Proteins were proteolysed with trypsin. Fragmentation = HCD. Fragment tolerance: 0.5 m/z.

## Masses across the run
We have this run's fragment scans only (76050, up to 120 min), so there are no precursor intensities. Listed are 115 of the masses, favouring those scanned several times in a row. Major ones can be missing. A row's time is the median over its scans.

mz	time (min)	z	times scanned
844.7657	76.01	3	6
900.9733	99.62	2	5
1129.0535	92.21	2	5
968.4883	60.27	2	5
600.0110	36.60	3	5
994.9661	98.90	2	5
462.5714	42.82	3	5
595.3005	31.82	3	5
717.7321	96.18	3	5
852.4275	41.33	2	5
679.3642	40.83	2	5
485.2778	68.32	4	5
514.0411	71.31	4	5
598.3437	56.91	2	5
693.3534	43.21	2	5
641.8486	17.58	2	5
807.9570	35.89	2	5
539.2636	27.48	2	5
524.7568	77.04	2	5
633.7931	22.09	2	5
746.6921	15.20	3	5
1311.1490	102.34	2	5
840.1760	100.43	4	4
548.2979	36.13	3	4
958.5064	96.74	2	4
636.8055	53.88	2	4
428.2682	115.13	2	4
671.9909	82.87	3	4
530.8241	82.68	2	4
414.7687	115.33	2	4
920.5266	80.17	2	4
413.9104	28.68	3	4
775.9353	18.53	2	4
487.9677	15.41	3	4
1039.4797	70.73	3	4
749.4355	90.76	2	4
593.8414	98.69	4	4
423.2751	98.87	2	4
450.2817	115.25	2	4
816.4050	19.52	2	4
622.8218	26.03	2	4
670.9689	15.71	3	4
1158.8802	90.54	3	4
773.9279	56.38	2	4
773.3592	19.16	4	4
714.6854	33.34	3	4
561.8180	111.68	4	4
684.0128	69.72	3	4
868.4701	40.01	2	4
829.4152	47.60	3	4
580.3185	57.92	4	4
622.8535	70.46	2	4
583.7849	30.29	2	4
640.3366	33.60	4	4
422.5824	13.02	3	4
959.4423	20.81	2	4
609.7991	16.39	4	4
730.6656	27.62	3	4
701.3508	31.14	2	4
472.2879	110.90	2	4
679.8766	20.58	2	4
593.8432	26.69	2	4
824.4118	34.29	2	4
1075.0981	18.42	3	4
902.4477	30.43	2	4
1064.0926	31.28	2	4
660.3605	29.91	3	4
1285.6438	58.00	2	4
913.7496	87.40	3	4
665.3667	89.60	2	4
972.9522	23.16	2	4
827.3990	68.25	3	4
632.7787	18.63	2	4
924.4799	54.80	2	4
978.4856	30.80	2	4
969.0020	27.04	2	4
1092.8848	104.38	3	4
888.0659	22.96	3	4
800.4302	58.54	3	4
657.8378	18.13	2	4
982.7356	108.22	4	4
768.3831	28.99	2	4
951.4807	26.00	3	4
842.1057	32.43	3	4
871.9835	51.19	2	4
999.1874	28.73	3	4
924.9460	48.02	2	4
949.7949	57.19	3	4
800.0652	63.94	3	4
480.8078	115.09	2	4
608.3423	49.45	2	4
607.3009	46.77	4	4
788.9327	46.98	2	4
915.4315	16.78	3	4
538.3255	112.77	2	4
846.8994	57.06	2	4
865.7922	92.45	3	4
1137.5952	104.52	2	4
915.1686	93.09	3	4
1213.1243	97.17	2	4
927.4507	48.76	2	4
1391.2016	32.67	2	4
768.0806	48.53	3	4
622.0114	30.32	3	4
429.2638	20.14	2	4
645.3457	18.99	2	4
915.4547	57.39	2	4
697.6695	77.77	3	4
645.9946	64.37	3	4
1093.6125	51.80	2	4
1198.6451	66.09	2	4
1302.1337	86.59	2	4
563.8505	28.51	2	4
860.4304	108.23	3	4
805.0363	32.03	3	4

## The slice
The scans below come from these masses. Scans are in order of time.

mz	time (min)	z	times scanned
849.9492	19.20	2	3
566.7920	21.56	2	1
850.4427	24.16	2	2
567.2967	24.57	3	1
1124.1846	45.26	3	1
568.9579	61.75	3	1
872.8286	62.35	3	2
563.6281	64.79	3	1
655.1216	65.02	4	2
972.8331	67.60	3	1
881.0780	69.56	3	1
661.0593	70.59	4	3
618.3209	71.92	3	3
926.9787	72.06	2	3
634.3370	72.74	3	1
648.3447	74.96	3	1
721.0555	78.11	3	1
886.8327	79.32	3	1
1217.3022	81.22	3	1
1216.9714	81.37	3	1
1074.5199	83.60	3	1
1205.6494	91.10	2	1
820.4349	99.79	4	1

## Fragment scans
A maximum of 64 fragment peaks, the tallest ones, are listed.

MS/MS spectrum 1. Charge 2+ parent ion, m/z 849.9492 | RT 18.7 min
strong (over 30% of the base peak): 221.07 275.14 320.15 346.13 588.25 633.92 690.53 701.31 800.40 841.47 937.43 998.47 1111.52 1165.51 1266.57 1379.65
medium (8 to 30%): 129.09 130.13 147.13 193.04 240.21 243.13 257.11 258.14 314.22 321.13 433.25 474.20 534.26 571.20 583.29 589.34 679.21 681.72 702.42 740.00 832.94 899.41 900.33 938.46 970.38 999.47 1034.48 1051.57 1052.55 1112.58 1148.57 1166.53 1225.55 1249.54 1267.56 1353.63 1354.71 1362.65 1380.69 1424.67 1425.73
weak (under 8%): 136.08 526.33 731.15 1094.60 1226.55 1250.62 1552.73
Assignments: y1-H2O at 129.09; Y immonium at 136.08; y1 at 147.13; a2 at 193.04; b2 at 221.07; y2-H2O at 257.11; y2-NH3 at 258.14; y2 at 275.14; b3 at 320.15; y3 at 346.13; b4 at 433.25; y4 at 474.20; y9²⁺ at 526.33; b5 at 534.26; y5-NH3 at 571.20; y10²⁺ at 583.29; y5 at 588.25; y5 iso1 at 589.34; y11²⁺ at 633.92; y12²⁺ at 690.53; y6 at 701.31; y6 iso1 at 702.42; y13²⁺ at 740.00; y7 at 800.40; b8 at 899.41; b8 iso1 at 900.33; y8 at 937.43; y8 iso1 at 938.46; b9 at 998.47; b9 iso1 at 999.47; y9-NH3 at 1034.48; y9 at 1051.57; y9 iso1 at 1052.55; b10-NH3 at 1094.60; b10 at 1111.52; b10 iso1 at 1112.58; y10-NH3 at 1148.57; y10 at 1165.51; y10 iso1 at 1166.53; b11 at 1225.55; b11 iso1 at 1226.55; y11-NH3 at 1249.54; y11-NH3 iso1 at 1250.62; y11 at 1266.57; y11 iso1 at 1267.56; b12 at 1353.63; b12 iso1 at 1354.71; y12-NH3 at 1362.65; y12 at 1379.65; y12 iso1 at 1380.69; b13 at 1424.67; b13 iso1 at 1425.73; b14 at 1552.73
Top hit: GYVLTNNHVINQAQK [very high]

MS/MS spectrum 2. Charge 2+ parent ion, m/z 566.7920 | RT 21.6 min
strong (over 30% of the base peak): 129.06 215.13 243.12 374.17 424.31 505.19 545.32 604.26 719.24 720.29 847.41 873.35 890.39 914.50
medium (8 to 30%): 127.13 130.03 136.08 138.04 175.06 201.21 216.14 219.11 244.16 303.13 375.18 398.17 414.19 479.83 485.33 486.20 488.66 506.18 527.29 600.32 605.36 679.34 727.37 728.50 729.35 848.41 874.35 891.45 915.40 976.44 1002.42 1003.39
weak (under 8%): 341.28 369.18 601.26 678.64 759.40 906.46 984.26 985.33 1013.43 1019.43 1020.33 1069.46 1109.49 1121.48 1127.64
Assignments: y1 at 175.06; a2 at 215.13; b2 at 243.12; y2 at 303.13; y3 at 374.17; y3 iso1 at 375.18; b3 at 414.19; b8²⁺ at 479.83; y4 at 505.19; y4 iso1 at 506.18; a5 at 600.32; y5 at 604.26; y5 iso1 at 605.36; y6 at 719.24; y6 iso1 at 720.29; b6 at 759.40; y7-NH3 at 873.35; y7-NH3 iso1 at 874.35; y7 at 890.39; y7 iso1 at 891.45; y8-NH3 at 1002.42; y8-NH3 iso1 at 1003.39; y8 at 1019.43; y8 iso1 at 1020.33
Top hit: LEK[Carbamyl]DVMAQR [high]

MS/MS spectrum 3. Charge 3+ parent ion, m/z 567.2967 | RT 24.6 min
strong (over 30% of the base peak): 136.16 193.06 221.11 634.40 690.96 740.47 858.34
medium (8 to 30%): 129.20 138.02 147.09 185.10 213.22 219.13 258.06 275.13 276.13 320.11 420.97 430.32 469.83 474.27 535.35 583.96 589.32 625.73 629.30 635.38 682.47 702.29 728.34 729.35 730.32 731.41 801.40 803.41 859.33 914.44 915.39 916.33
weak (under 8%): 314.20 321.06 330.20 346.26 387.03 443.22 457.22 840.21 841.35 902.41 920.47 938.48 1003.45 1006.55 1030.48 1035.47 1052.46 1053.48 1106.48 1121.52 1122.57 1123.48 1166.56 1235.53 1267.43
Relative to scan 1, this peptide measures about 0.98 Da heavier. Shared peaks include scan 1's b3, y1, y2, y3, y4, y11²⁺, y12²⁺ and y13²⁺.
Assignments: Y immonium at 136.16; y2²⁺ at 138.02; y1 at 147.09; a2 at 193.06; b2 at 221.11; y2-NH3 at 258.06; y2 at 275.13; b3 at 320.11; y3 at 346.26; y4-NH3 at 457.22; y8²⁺ at 469.83; y4 at 474.27; y10²⁺ at 583.96; y5 at 589.32; y11²⁺ at 634.40; y12²⁺ at 690.96; y6 at 702.29; y13²⁺ at 740.47; y7 at 801.40; y8 at 938.48; y9-NH3 at 1035.47; y9 at 1052.46; y9 iso1 at 1053.48; y10 at 1166.56
Top hit: GYVLTNNHVIN[Deamidated]QAQK [high]

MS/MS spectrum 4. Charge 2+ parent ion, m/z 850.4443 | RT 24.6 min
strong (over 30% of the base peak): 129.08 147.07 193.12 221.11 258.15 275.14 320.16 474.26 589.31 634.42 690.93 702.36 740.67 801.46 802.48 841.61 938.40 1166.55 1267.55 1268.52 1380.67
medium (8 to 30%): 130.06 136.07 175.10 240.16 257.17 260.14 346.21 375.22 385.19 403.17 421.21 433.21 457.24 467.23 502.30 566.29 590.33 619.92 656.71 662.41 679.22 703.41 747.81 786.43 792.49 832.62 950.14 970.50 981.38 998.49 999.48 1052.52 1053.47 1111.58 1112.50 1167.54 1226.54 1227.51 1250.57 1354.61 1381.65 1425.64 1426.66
The same neutral mass as scan 3, in a different charge state and at about the same time. Recurring here: scan 3's y6, y7, y8, y9, y10, y11²⁺, y12²⁺ and y13²⁺.
Assignments: y1-H2O at 129.08; Y immonium at 136.07; y1 at 147.07; a2 at 193.12; b2 at 221.11; y2-H2O at 257.17; y2-NH3 at 258.15; y2 at 275.14; b3 at 320.16; y3 at 346.21; b4 at 433.21; y4-NH3 at 457.24; y4 at 474.26; y5 at 589.31; y5 iso1 at 590.33; y11²⁺ at 634.42; y12²⁺ at 690.93; y6 at 702.36; y6 iso1 at 703.41; y13²⁺ at 740.67; y7 at 801.46; prec-H2O²⁺ at 841.61; y8 at 938.40; a9 at 970.50; b9-NH3 at 981.38; b9 at 998.49; b9 iso1 at 999.48; y9 at 1052.52; y9 iso1 at 1053.47; b10 at 1111.58; b10 iso1 at 1112.50; y10 at 1166.55; y10 iso1 at 1167.54; b11 at 1226.54; b11 iso1 at 1227.51; y11-NH3 at 1250.57; y11 at 1267.55; y11 iso1 at 1268.52; b12 at 1354.61; y12 at 1380.67; y12 iso1 at 1381.65; b13 at 1425.64; b13 iso1 at 1426.66
Top hit: GYVLTNNHVIN[Deamidated]QAQK [very high]

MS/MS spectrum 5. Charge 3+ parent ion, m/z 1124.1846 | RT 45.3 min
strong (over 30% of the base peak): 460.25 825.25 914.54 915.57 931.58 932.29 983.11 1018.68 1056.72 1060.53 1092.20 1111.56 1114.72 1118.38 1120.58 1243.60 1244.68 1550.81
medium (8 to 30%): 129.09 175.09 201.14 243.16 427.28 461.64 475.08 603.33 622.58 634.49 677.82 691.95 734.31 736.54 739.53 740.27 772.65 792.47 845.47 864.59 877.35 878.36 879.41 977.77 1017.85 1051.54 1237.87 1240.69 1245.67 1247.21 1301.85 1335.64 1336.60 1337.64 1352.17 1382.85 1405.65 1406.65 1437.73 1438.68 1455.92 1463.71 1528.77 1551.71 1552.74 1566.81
Assignments: y1 at 175.09; y4 at 460.25; y12²⁺ at 634.49; b12²⁺ at 677.82; y13²⁺ at 691.95; b13²⁺ at 734.31; y9 at 877.35; y17²⁺ at 878.36; y29³⁺ at 1056.72; y11 at 1120.58; b22²⁺ or y23-H2O²⁺ at 1247.21; y13 at 1382.85; b27²⁺ at 1455.92
Top hit: SDDGSFHIRDSHLFNTGTDFKDGASSDSVVR via the M+1 peak [high]

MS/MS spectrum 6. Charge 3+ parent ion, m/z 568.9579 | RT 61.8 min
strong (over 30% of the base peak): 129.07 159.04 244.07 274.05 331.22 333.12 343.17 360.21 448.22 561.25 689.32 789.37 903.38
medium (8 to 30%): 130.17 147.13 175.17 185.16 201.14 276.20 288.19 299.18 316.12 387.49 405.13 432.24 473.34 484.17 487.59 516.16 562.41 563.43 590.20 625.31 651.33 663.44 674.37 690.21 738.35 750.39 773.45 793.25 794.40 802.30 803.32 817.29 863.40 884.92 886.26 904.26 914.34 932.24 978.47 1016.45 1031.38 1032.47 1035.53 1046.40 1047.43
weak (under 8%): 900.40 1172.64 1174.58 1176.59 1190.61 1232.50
Assignments: y1-H2O at 129.07; y1 at 147.13; W immonium at 159.04; b2 at 276.20; y2-NH3 at 316.12; y2 at 333.12; b3 at 405.13; y3 at 448.22; b4-NH3 or b9²⁺ at 516.16; y4 at 561.25; y4 iso1 at 562.41; b5 at 590.20; y11²⁺ at 651.33; y5 at 674.37; b6 at 689.32; b6 iso1 at 690.21; y6 at 789.37; b7 at 802.30; y7 at 903.38; y7 iso1 at 904.26; y8 at 1016.45; b9 at 1031.38; b9 iso1 at 1032.47; y10 at 1172.64
Top hit: M[Oxidation]QEKGVINDILDWK [very high]

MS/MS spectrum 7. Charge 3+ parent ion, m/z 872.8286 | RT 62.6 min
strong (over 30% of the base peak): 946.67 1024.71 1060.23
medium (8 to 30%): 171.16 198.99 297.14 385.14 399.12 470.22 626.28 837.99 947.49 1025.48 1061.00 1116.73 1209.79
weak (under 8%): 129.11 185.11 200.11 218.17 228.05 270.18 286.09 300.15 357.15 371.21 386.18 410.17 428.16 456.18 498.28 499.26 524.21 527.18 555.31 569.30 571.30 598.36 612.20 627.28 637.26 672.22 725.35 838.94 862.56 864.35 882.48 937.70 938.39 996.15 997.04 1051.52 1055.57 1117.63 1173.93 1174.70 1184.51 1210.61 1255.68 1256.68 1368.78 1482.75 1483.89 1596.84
Assignments: y1-H2O at 129.11; a2 at 171.16; b2 at 198.99; y2 at 218.17; b3 at 270.18; a4 at 357.15; b4 at 385.14; b4 iso1 at 386.18; y4-H2O at 428.16; a5 at 470.22; b5 at 498.28; b6 at 569.30; b7 at 626.28; b7 iso1 at 627.28; y6 at 672.22; b8 at 725.35; y15²⁺ at 862.56; y17²⁺ at 946.67; y18²⁺ at 996.15; y19²⁺ at 1024.71; y9 at 1055.57; y20²⁺ at 1060.23; y21²⁺ at 1116.73; y10 at 1184.51; y23²⁺ at 1209.79; y11 at 1255.68; y11 iso1 at 1256.68; y12 at 1368.78; y13 at 1482.75; y13 iso1 at 1483.89
Top hit: VVADIAGVPAQINIAEVRKPELDAK [very high]

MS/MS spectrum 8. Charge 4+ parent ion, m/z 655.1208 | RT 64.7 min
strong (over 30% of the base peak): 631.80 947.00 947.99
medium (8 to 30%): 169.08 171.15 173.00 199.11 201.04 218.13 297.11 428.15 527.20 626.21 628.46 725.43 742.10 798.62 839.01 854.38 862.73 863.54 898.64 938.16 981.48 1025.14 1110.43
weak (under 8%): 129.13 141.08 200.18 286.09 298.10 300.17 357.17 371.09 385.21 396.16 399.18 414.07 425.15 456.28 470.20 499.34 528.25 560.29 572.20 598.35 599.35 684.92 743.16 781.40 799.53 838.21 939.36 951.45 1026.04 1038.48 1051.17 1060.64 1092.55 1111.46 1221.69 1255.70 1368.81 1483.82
Compared with scan 7, the neutral mass is about 0.99 Da heavier. The peaks in common include that scan's b8, y2, y11, y12, y15²⁺, y17²⁺, y19²⁺ and y20²⁺.
Assignments: y1-H2O at 129.13; a2 at 171.15; b2 at 199.11; y2-NH3 at 201.04; y2 at 218.13; a4 at 357.17; b4 at 385.21; y4-H2O at 428.15; y14-H2O³⁺ at 527.20; a7 at 598.35; b7 at 626.21; y11²⁺ at 628.46; y17³⁺ at 631.80; y12²⁺ at 684.92; b8 at 725.43; y15-H2O²⁺ or y15-NH3²⁺ at 854.38; y15²⁺ at 862.73; y16²⁺ at 898.64; y17-H2O²⁺ at 938.16; y17²⁺ at 947.00; y19²⁺ at 1025.14; y9-NH3 at 1038.48; y20²⁺ at 1060.64; y11 at 1255.70; y12 at 1368.81; y13 at 1483.82
Top hit: VVADIAGVPAQIN[Deamidated]IAEVRKPELDAK [moderate] / VVADIAGVPAQ[Deamidated]INIAEVRKPELDAK [very low]

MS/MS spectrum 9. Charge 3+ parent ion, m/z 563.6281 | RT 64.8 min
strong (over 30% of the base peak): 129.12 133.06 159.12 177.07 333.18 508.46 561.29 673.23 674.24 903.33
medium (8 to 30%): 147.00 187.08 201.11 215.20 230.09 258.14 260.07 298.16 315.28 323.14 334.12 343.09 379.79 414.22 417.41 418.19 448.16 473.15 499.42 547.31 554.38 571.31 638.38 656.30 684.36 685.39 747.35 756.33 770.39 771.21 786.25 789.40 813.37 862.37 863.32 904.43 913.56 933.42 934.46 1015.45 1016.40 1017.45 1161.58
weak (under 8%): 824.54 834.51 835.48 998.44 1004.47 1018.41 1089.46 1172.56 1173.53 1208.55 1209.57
Relative to scan 6, the neutral mass is about 15.99 Da lighter. The peaks in common include that scan's y2, y3, y4, y5, y6, y7, y8 and y10. Shifted by that mass: that scan's b2 to 260.07, b6 to 673.23, b7 to 786.25, b9 to 1015.45.
Assignments: y1-H2O at 129.12; y1 at 147.00; W immonium at 159.12; b2 at 260.07; y2 at 333.18; y3 at 448.16; b9²⁺ at 508.46; y4 at 561.29; y5-H2O or b6-NH3 at 656.30; b6 at 673.23; y5 at 674.24; y13-H2O²⁺ at 770.39; b7 at 786.25; y6 at 789.40; y7 at 903.33; y7 iso1 at 904.43; b9 at 1015.45; y8 at 1016.40; y8 iso1 at 1017.45; y10 at 1172.56; y10 iso1 at 1173.53
Top hit: MQEKGVINDILDWK [very high]

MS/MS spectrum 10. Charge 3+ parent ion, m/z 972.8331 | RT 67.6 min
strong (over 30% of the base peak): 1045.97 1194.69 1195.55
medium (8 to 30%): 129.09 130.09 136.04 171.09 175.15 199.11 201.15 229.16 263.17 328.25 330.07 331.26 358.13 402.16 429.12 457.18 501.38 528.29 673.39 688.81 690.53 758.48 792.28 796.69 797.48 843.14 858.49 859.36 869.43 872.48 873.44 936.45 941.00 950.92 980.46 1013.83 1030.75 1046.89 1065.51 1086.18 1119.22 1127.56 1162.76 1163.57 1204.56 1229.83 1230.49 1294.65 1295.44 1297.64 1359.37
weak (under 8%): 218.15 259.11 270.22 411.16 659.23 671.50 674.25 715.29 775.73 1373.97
Assignments: y1-H2O at 129.09; a2 at 171.09; b2 at 199.11; y2-NH3 at 201.15; y2 at 218.15; b3 at 328.25; y4 at 402.16; b4 at 457.18; y5 at 501.38; b5 at 528.29; y16²⁺ at 858.49; y9-NH3 at 869.43; y19²⁺ at 1045.97; y22²⁺ at 1194.69; y23²⁺ at 1230.49; y24²⁺ at 1294.65; b12 at 1297.64; y25²⁺ at 1359.37
Top hit: VVEEAPSIFLDPETRQAM[Oxidation]GEQAVALAK via the M+1 peak [high]

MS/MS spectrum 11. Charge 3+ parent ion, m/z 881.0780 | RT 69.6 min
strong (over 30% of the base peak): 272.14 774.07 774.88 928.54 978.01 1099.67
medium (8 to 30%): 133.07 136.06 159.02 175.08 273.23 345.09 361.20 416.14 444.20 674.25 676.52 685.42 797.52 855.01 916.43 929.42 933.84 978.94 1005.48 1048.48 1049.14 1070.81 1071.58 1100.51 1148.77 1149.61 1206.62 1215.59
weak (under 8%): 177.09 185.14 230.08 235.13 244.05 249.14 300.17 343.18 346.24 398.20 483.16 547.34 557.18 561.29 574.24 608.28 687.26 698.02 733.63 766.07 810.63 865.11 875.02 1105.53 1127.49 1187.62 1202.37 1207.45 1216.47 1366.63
Assignments: b3 at 230.08; b4 at 345.09; a5 at 416.14; b5 at 444.20; b6-H2O at 483.16; y4 at 561.29; b13²⁺ at 674.25; y11²⁺ or y5 at 676.52; b7 at 687.26; y18³⁺ at 733.63; y13²⁺ at 797.52; y14²⁺ at 855.01; y15²⁺ at 928.54; y16²⁺ at 978.01; b10 at 1048.48; y17²⁺ at 1070.81; y18²⁺ at 1099.67; y20²⁺ at 1206.62
Top hit: TGADVGWVFDLEGEEGFRDREEK [very high]

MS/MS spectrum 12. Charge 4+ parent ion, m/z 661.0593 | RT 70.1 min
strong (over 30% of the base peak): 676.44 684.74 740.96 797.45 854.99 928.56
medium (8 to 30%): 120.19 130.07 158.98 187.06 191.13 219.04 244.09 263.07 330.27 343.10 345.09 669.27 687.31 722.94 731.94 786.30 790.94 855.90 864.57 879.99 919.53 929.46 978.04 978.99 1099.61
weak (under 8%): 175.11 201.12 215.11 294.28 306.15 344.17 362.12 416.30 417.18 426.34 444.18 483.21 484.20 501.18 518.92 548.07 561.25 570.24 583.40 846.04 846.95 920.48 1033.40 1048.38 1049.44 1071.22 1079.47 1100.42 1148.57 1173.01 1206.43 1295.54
The same neutral mass as scan 11, at another charge and at about the same time. Shared peaks include that scan's b10, y4, y13²⁺, y14²⁺, y15²⁺, y16²⁺, y17²⁺ and y18²⁺.
Assignments: F immonium at 120.19; y1-NH3 at 130.07; b4 at 345.09; b5 at 444.18; b6-H2O at 483.21; b6 at 501.18; y8²⁺ at 518.92; y4 at 561.25; y14³⁺ at 570.24; y9²⁺ at 583.40; b7-H2O at 669.27; y11²⁺ at 676.44; b7 at 687.31; y12-H2O²⁺ at 731.94; y12²⁺ at 740.96; b8 at 786.30; y13²⁺ at 797.45; y14²⁺ at 854.99; y15-H2O²⁺ at 919.53; y15²⁺ at 928.56; y16²⁺ at 978.04; b10 at 1048.38; b10 iso1 at 1049.44; y17²⁺ at 1071.22; y18²⁺ at 1099.61
Top hit: TGADVGWVFDLEGEEGFRDREEK [very high]

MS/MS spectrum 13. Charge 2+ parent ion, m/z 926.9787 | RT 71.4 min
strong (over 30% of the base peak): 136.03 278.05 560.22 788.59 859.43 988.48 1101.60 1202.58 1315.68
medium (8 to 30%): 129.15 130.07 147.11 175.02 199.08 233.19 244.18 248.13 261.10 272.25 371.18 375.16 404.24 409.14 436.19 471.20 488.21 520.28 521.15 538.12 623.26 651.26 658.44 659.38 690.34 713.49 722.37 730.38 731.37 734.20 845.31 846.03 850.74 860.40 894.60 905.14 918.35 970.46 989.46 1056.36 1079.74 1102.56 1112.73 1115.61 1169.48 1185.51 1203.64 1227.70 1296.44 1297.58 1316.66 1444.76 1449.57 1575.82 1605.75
Assignments: y1 at 147.11; y2 at 248.13; b2-NH3 at 261.10; b2 at 278.05; y4 at 404.24; b3 at 409.14; b4-NH3 at 521.15; b4 at 538.12; y5 at 560.22; a5 at 623.26; b5 at 651.26; y12²⁺ at 658.44; y6 at 659.38; y7 at 730.38; y7 iso1 at 731.37; b6-H2O at 734.20; y14²⁺ at 788.59; y8 at 859.43; y8 iso1 at 860.40; y9-H2O at 970.46; y9 at 988.48; y9 iso1 at 989.46; y10 at 1101.60; y10 iso1 at 1102.56; y11 at 1202.58; y11 iso1 at 1203.64; y12 at 1315.68; y12 iso1 at 1316.66; y13 at 1444.76; b12 at 1449.57; y14 at 1575.82; b14 at 1605.75
Top hit: YNMELTLEEAVRGVTK [very high]

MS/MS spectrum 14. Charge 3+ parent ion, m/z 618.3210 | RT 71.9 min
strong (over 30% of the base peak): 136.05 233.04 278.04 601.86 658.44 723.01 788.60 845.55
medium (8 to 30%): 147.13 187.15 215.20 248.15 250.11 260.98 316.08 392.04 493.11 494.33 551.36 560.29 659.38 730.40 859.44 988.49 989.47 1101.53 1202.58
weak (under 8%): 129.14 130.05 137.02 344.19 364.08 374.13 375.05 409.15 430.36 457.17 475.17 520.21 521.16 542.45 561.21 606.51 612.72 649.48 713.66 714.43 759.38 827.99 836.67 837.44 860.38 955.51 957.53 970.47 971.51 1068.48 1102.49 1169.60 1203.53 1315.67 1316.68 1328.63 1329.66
Same neutral mass as scan 13, in a different charge state. Recurring here: scan 13's y7, y8, y9, y10, y11, y12, y12²⁺ and y14²⁺.
Assignments: y1-H2O at 129.14; Y immonium at 136.05; y1 at 147.13; y2 at 248.15; a2 at 250.11; b2-NH3 at 260.98; b2 at 278.04; b3-NH3 at 392.04; b3 at 409.15; y8²⁺ at 430.36; b4-NH3 at 521.16; y10²⁺ at 551.36; y5 at 560.29; y5 iso1 at 561.21; y11²⁺ at 601.86; y12-H2O²⁺ at 649.48; y12²⁺ at 658.44; y6 at 659.38; y13²⁺ at 723.01; y7 at 730.40; y14²⁺ at 788.60; y15²⁺ at 845.55; y8 at 859.44; y8 iso1 at 860.38; y9-H2O at 970.47; y9 at 988.49; y9 iso1 at 989.47; y10 at 1101.53; y10 iso1 at 1102.49; y11 at 1202.58; y11 iso1 at 1203.53; y12 at 1315.67; y12 iso1 at 1316.68
Top hit: YNMELTLEEAVRGVTK [very high]

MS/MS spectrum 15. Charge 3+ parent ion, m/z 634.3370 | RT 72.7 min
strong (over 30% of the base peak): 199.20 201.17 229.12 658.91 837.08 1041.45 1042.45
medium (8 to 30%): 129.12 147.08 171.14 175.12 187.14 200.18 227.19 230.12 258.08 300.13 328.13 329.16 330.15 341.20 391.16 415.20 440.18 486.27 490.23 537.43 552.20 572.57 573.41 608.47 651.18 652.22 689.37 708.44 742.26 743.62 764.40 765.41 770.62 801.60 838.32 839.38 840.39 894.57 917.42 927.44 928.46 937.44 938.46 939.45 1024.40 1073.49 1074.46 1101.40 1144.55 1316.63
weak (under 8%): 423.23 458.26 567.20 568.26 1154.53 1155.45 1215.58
Assignments: y1 at 175.12; a2 at 201.17; b2 at 229.12; b3 at 300.13; b4 at 415.20; a5 at 458.26; b5 at 486.27; y4 at 490.23; y10²⁺ at 537.43; b6-H2O at 567.20; y12²⁺ at 608.47; y13²⁺ at 658.91; y6 at 689.37; y14²⁺ at 708.44; y16²⁺ at 801.60; y17²⁺ at 837.08; y8 at 917.42; y10 at 1073.49; y10 iso1 at 1074.46; y11 at 1144.55; y12 at 1215.58; y13 at 1316.63
Top hit: DIADAVTAAGVEVAKSEVR [very high]

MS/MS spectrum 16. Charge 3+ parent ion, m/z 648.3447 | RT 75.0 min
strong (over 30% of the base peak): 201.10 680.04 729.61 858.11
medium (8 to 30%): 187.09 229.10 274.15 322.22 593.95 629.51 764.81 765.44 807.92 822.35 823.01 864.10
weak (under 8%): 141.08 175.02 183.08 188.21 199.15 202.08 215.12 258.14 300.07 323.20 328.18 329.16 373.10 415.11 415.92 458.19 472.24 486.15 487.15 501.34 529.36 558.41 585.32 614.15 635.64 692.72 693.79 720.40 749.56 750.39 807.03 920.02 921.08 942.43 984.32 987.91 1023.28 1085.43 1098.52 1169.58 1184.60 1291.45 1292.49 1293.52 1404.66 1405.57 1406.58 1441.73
Assignments: nothing assigned
Top hit: no reliable match

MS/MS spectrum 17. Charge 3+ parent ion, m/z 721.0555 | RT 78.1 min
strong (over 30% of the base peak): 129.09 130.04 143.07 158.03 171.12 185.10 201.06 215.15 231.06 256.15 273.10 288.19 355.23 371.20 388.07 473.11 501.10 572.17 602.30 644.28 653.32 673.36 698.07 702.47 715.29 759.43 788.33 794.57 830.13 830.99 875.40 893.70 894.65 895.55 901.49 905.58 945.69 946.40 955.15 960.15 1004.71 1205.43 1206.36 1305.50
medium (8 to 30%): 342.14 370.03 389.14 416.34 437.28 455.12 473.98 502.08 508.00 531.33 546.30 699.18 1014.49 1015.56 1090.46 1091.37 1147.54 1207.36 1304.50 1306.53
Assignments: a2 at 215.15; y2 at 288.19; y3 at 416.34; b8²⁺ at 508.00; y4 at 531.33; y5 at 602.30; b11²⁺ at 644.28; y6 at 673.36; prec-H2O³⁺ at 715.29; y7 or b6 at 788.33; y15²⁺ at 830.13; y8 at 875.40; b7 at 901.49; y9 at 946.40; y17²⁺ at 960.15; b8 at 1014.49; b8 iso1 at 1015.56; y11 at 1147.54
Top hit: EIFLRELISNASDAADKLR [very high]

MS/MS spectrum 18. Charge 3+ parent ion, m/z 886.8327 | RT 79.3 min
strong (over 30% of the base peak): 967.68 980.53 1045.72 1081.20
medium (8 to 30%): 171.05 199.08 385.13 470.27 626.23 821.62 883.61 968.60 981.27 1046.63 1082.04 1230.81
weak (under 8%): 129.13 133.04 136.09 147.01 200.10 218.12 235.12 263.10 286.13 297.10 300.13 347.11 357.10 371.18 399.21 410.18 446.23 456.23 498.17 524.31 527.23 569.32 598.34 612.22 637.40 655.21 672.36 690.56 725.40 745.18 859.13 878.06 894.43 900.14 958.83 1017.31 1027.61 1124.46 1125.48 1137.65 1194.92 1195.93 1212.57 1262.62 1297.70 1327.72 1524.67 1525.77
Relative to scan 7, the neutral mass is about 42.01 Da heavier. Recurring here: that scan's b2, b4, b5, b6, b7, b8 and y2. Moved by the same mass, divided by the ion's charge: scan 7's y11 to 1297.70, y13 to 1524.67, y15²⁺ to 883.61, y17²⁺ to 967.68, y19²⁺ to 1045.72.
Assignments: y1-H2O at 129.13; y1 at 147.01; a2 at 171.05; b2 at 199.08; y2 at 218.12; a4 at 357.10; b4 at 385.13; y4 at 446.23; a5 at 470.27; b5 at 498.17; b6 at 569.32; a7 at 598.34; b7 at 626.23; b8 at 725.40; y15²⁺ at 883.61; y17²⁺ at 967.68; y8-H2O at 980.53; y19²⁺ at 1045.72; y20²⁺ at 1081.20; y21²⁺ at 1137.65; y23²⁺ at 1230.81; y11 at 1297.70; y13 at 1524.67; y13 iso1 at 1525.77
Top hit: VVADIAGVPAQINIAEVRK[Acetyl]PELDAK [moderate]

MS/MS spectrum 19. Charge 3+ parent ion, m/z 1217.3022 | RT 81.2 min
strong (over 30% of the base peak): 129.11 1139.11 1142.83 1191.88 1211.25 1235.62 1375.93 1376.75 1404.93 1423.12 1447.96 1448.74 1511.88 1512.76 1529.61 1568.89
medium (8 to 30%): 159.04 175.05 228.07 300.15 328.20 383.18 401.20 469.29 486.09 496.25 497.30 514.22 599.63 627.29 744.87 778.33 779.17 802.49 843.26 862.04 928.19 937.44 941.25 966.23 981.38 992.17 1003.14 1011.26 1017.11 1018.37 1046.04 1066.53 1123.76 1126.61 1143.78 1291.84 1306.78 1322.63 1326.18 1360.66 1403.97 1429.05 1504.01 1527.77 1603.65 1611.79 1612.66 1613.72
Assignments: y1 at 175.05; b3 at 300.15; b4-H2O at 383.18; b4 at 401.20; b5-H2O at 496.25; b5 at 514.22; b6 at 627.29; y19²⁺ at 1017.11; y30³⁺ at 1046.04; y20²⁺ at 1066.53; b23-H2O²⁺ at 1142.83; y22²⁺ at 1191.88; prec-H2O³⁺ at 1211.25; y23²⁺ at 1235.62; y24²⁺ at 1291.84; b26²⁺ at 1306.78; y26²⁺ at 1375.93; y28²⁺ at 1447.96; y29²⁺ at 1511.88
Top hit: ALDTLIQSGPALSHLVSQTAAQVGRPQAPMGSYQR via the M+1 peak [moderate] / ALDTLIQ[Deamidated]SGPALSHLVSQTAAQVGRPQAPMGSYQR [very low]

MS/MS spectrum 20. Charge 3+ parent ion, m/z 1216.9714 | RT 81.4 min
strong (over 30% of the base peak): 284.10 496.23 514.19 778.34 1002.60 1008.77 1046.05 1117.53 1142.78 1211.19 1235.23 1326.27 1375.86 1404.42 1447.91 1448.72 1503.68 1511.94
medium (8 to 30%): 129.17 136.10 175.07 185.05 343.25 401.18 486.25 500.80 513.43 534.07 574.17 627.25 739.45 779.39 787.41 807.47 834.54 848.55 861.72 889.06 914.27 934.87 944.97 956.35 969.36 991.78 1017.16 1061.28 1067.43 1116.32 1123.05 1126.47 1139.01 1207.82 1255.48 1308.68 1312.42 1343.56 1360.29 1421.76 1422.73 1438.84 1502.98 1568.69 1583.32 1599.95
Assignments: Y immonium at 136.10; y1 at 175.07; b2 at 185.05; b4 at 401.18; a5 at 486.25; b5-H2O at 496.23; b5 at 514.19; b6 at 627.25; y24³⁺ at 861.72; b27³⁺ at 914.27; b20²⁺ at 1002.60; y19²⁺ at 1017.16; y30³⁺ at 1046.05; b11 at 1067.43; b33³⁺ or y10-H2O at 1116.32; y32³⁺ at 1117.53; y21²⁺ at 1123.05; b23-H2O²⁺ at 1142.78; prec-H2O³⁺ at 1211.19; y23²⁺ at 1235.23; y26²⁺ at 1375.86; y27²⁺ at 1404.42; y28-H2O²⁺ at 1438.84; y28²⁺ at 1447.91; y29²⁺ at 1511.94; y30²⁺ at 1568.69; b32-H2O²⁺ at 1583.32
Top hit: ALDTLIQSGPALSHLVSQTAAQVGRPQAPMGSYQR [high]

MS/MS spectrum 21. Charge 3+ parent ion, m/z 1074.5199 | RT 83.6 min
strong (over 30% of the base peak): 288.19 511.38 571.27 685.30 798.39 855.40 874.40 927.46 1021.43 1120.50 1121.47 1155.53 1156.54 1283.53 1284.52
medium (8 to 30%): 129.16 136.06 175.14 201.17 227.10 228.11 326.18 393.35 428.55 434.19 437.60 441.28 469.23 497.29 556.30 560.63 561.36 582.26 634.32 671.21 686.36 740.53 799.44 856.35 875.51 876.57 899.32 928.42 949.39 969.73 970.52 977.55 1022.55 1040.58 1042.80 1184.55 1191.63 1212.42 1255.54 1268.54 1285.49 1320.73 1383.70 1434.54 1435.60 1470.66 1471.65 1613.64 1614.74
Assignments: Y immonium at 136.06; y1 at 175.14; y2 at 288.19; b8²⁺ at 437.60; b9²⁺ at 511.38; b10²⁺ at 560.63; y5 at 571.27; y6 at 685.30; y6 iso1 at 686.36; y7 at 798.39; y7 iso1 at 799.44; b8 at 874.40; b8 iso1 at 875.51; y8 at 927.46; y8 iso1 at 928.42; y17²⁺ at 969.73; b17²⁺ at 977.55; b9 at 1021.43; y9 at 1040.58; b10 at 1120.50; b10 iso1 at 1121.47; y10 at 1155.53; y10 iso1 at 1156.54; b21²⁺ at 1212.42; a11 at 1255.54; y11 at 1268.54; b11 at 1283.53; b11 iso1 at 1284.52; y12 at 1383.70; y14 at 1613.64; y14 iso1 at 1614.74
Top hit: RHTSFSSAFVYPEVDDDIDIEINPADLR [very high]

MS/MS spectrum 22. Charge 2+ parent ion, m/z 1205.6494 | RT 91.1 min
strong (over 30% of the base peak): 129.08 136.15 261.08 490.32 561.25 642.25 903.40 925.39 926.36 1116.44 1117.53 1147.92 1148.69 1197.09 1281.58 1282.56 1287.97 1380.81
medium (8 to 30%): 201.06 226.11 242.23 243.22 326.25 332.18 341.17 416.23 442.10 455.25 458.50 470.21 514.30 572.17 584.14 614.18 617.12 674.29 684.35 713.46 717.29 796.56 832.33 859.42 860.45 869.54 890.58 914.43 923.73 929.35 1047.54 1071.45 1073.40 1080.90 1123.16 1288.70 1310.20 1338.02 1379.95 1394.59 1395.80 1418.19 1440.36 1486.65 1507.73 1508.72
Assignments: y1-H2O at 129.08; y2 at 261.08; y3 at 332.18; y4-NH3 at 416.23; b4 at 442.10; y5 at 490.32; y6 at 561.25; b6 at 642.25; y7 at 674.29; y10 at 903.40; b9 at 925.39; b9 iso1 at 926.36; y23²⁺ at 1147.92; b12 at 1281.58; b12 iso1 at 1282.56; b13 at 1394.59; b14 at 1507.73; b14 iso1 at 1508.72
Top hit: N[Deamidated]GLRVTPADQIDIITGALAGTANK [high]

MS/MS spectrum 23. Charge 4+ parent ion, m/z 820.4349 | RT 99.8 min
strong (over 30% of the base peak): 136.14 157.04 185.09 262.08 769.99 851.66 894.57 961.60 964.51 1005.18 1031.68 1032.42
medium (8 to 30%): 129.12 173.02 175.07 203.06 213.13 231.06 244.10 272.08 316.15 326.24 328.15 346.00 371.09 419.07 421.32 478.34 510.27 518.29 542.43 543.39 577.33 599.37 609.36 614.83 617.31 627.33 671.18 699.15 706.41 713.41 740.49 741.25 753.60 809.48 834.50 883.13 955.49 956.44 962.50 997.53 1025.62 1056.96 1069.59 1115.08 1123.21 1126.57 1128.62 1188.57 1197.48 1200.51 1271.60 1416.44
Assignments: Y immonium at 136.14; a2 or y1-H2O at 157.04; y1 at 175.07; b2 at 185.09; y2-H2O at 244.10; y2 at 262.08; y4 at 478.34; y5 at 577.33; y10²⁺ at 599.37; y6 at 706.41; y12²⁺ or y18³⁺ at 713.41; y13²⁺ at 769.99; y7 at 834.50; y14²⁺ at 851.66; y16²⁺ at 961.60; y8 at 997.53; y17²⁺ at 1005.18; b9 at 1025.62; y26³⁺ or b18-H2O²⁺ at 1031.68; y18²⁺ or y27³⁺ at 1069.59; y19²⁺ at 1126.57; y10 at 1197.48
Top hit: AIPIRLFLTNESGYYLDISLYKEVTDSR via the M+2 peak [high]

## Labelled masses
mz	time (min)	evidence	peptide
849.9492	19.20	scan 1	GYVLTNNHVINQAQK
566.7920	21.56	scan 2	LEK[Carbamyl]DVMAQR
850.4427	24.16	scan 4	GYVLTNNHVIN[Deamidated]QAQK
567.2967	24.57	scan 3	GYVLTNNHVIN[Deamidated]QAQK
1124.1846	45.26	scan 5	SDDGSFHIRDSHLFNTGTDFKDGASSDSVVR via the M+1 peak
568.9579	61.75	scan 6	M[Oxidation]QEKGVINDILDWK
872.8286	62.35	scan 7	VVADIAGVPAQINIAEVRKPELDAK
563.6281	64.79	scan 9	MQEKGVINDILDWK
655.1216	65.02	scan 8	VVADIAGVPAQIN[Deamidated]IAEVRKPELDAK (site uncertain)
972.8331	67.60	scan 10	VVEEAPSIFLDPETRQAM[Oxidation]GEQAVALAK via the M+1 peak
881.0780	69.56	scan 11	TGADVGWVFDLEGEEGFRDREEK
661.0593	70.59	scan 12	TGADVGWVFDLEGEEGFRDREEK
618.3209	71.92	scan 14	YNMELTLEEAVRGVTK
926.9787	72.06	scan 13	YNMELTLEEAVRGVTK
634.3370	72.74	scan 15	DIADAVTAAGVEVAKSEVR
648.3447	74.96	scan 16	unassigned
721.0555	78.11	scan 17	EIFLRELISNASDAADKLR
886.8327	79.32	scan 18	VVADIAGVPAQINIAEVRK[Acetyl]PELDAK (uncertain)
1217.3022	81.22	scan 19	ALDTLIQSGPALSHLVSQTAAQVGRPQAPMGSYQR via the M+1 peak (modification uncertain)
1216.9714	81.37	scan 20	ALDTLIQSGPALSHLVSQTAAQVGRPQAPMGSYQR
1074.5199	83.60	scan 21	RHTSFSSAFVYPEVDDDIDIEINPADLR
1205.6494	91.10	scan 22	N[Deamidated]GLRVTPADQIDIITGALAGTANK
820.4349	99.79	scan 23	AIPIRLFLTNESGYYLDISLYKEVTDSR via the M+2 peak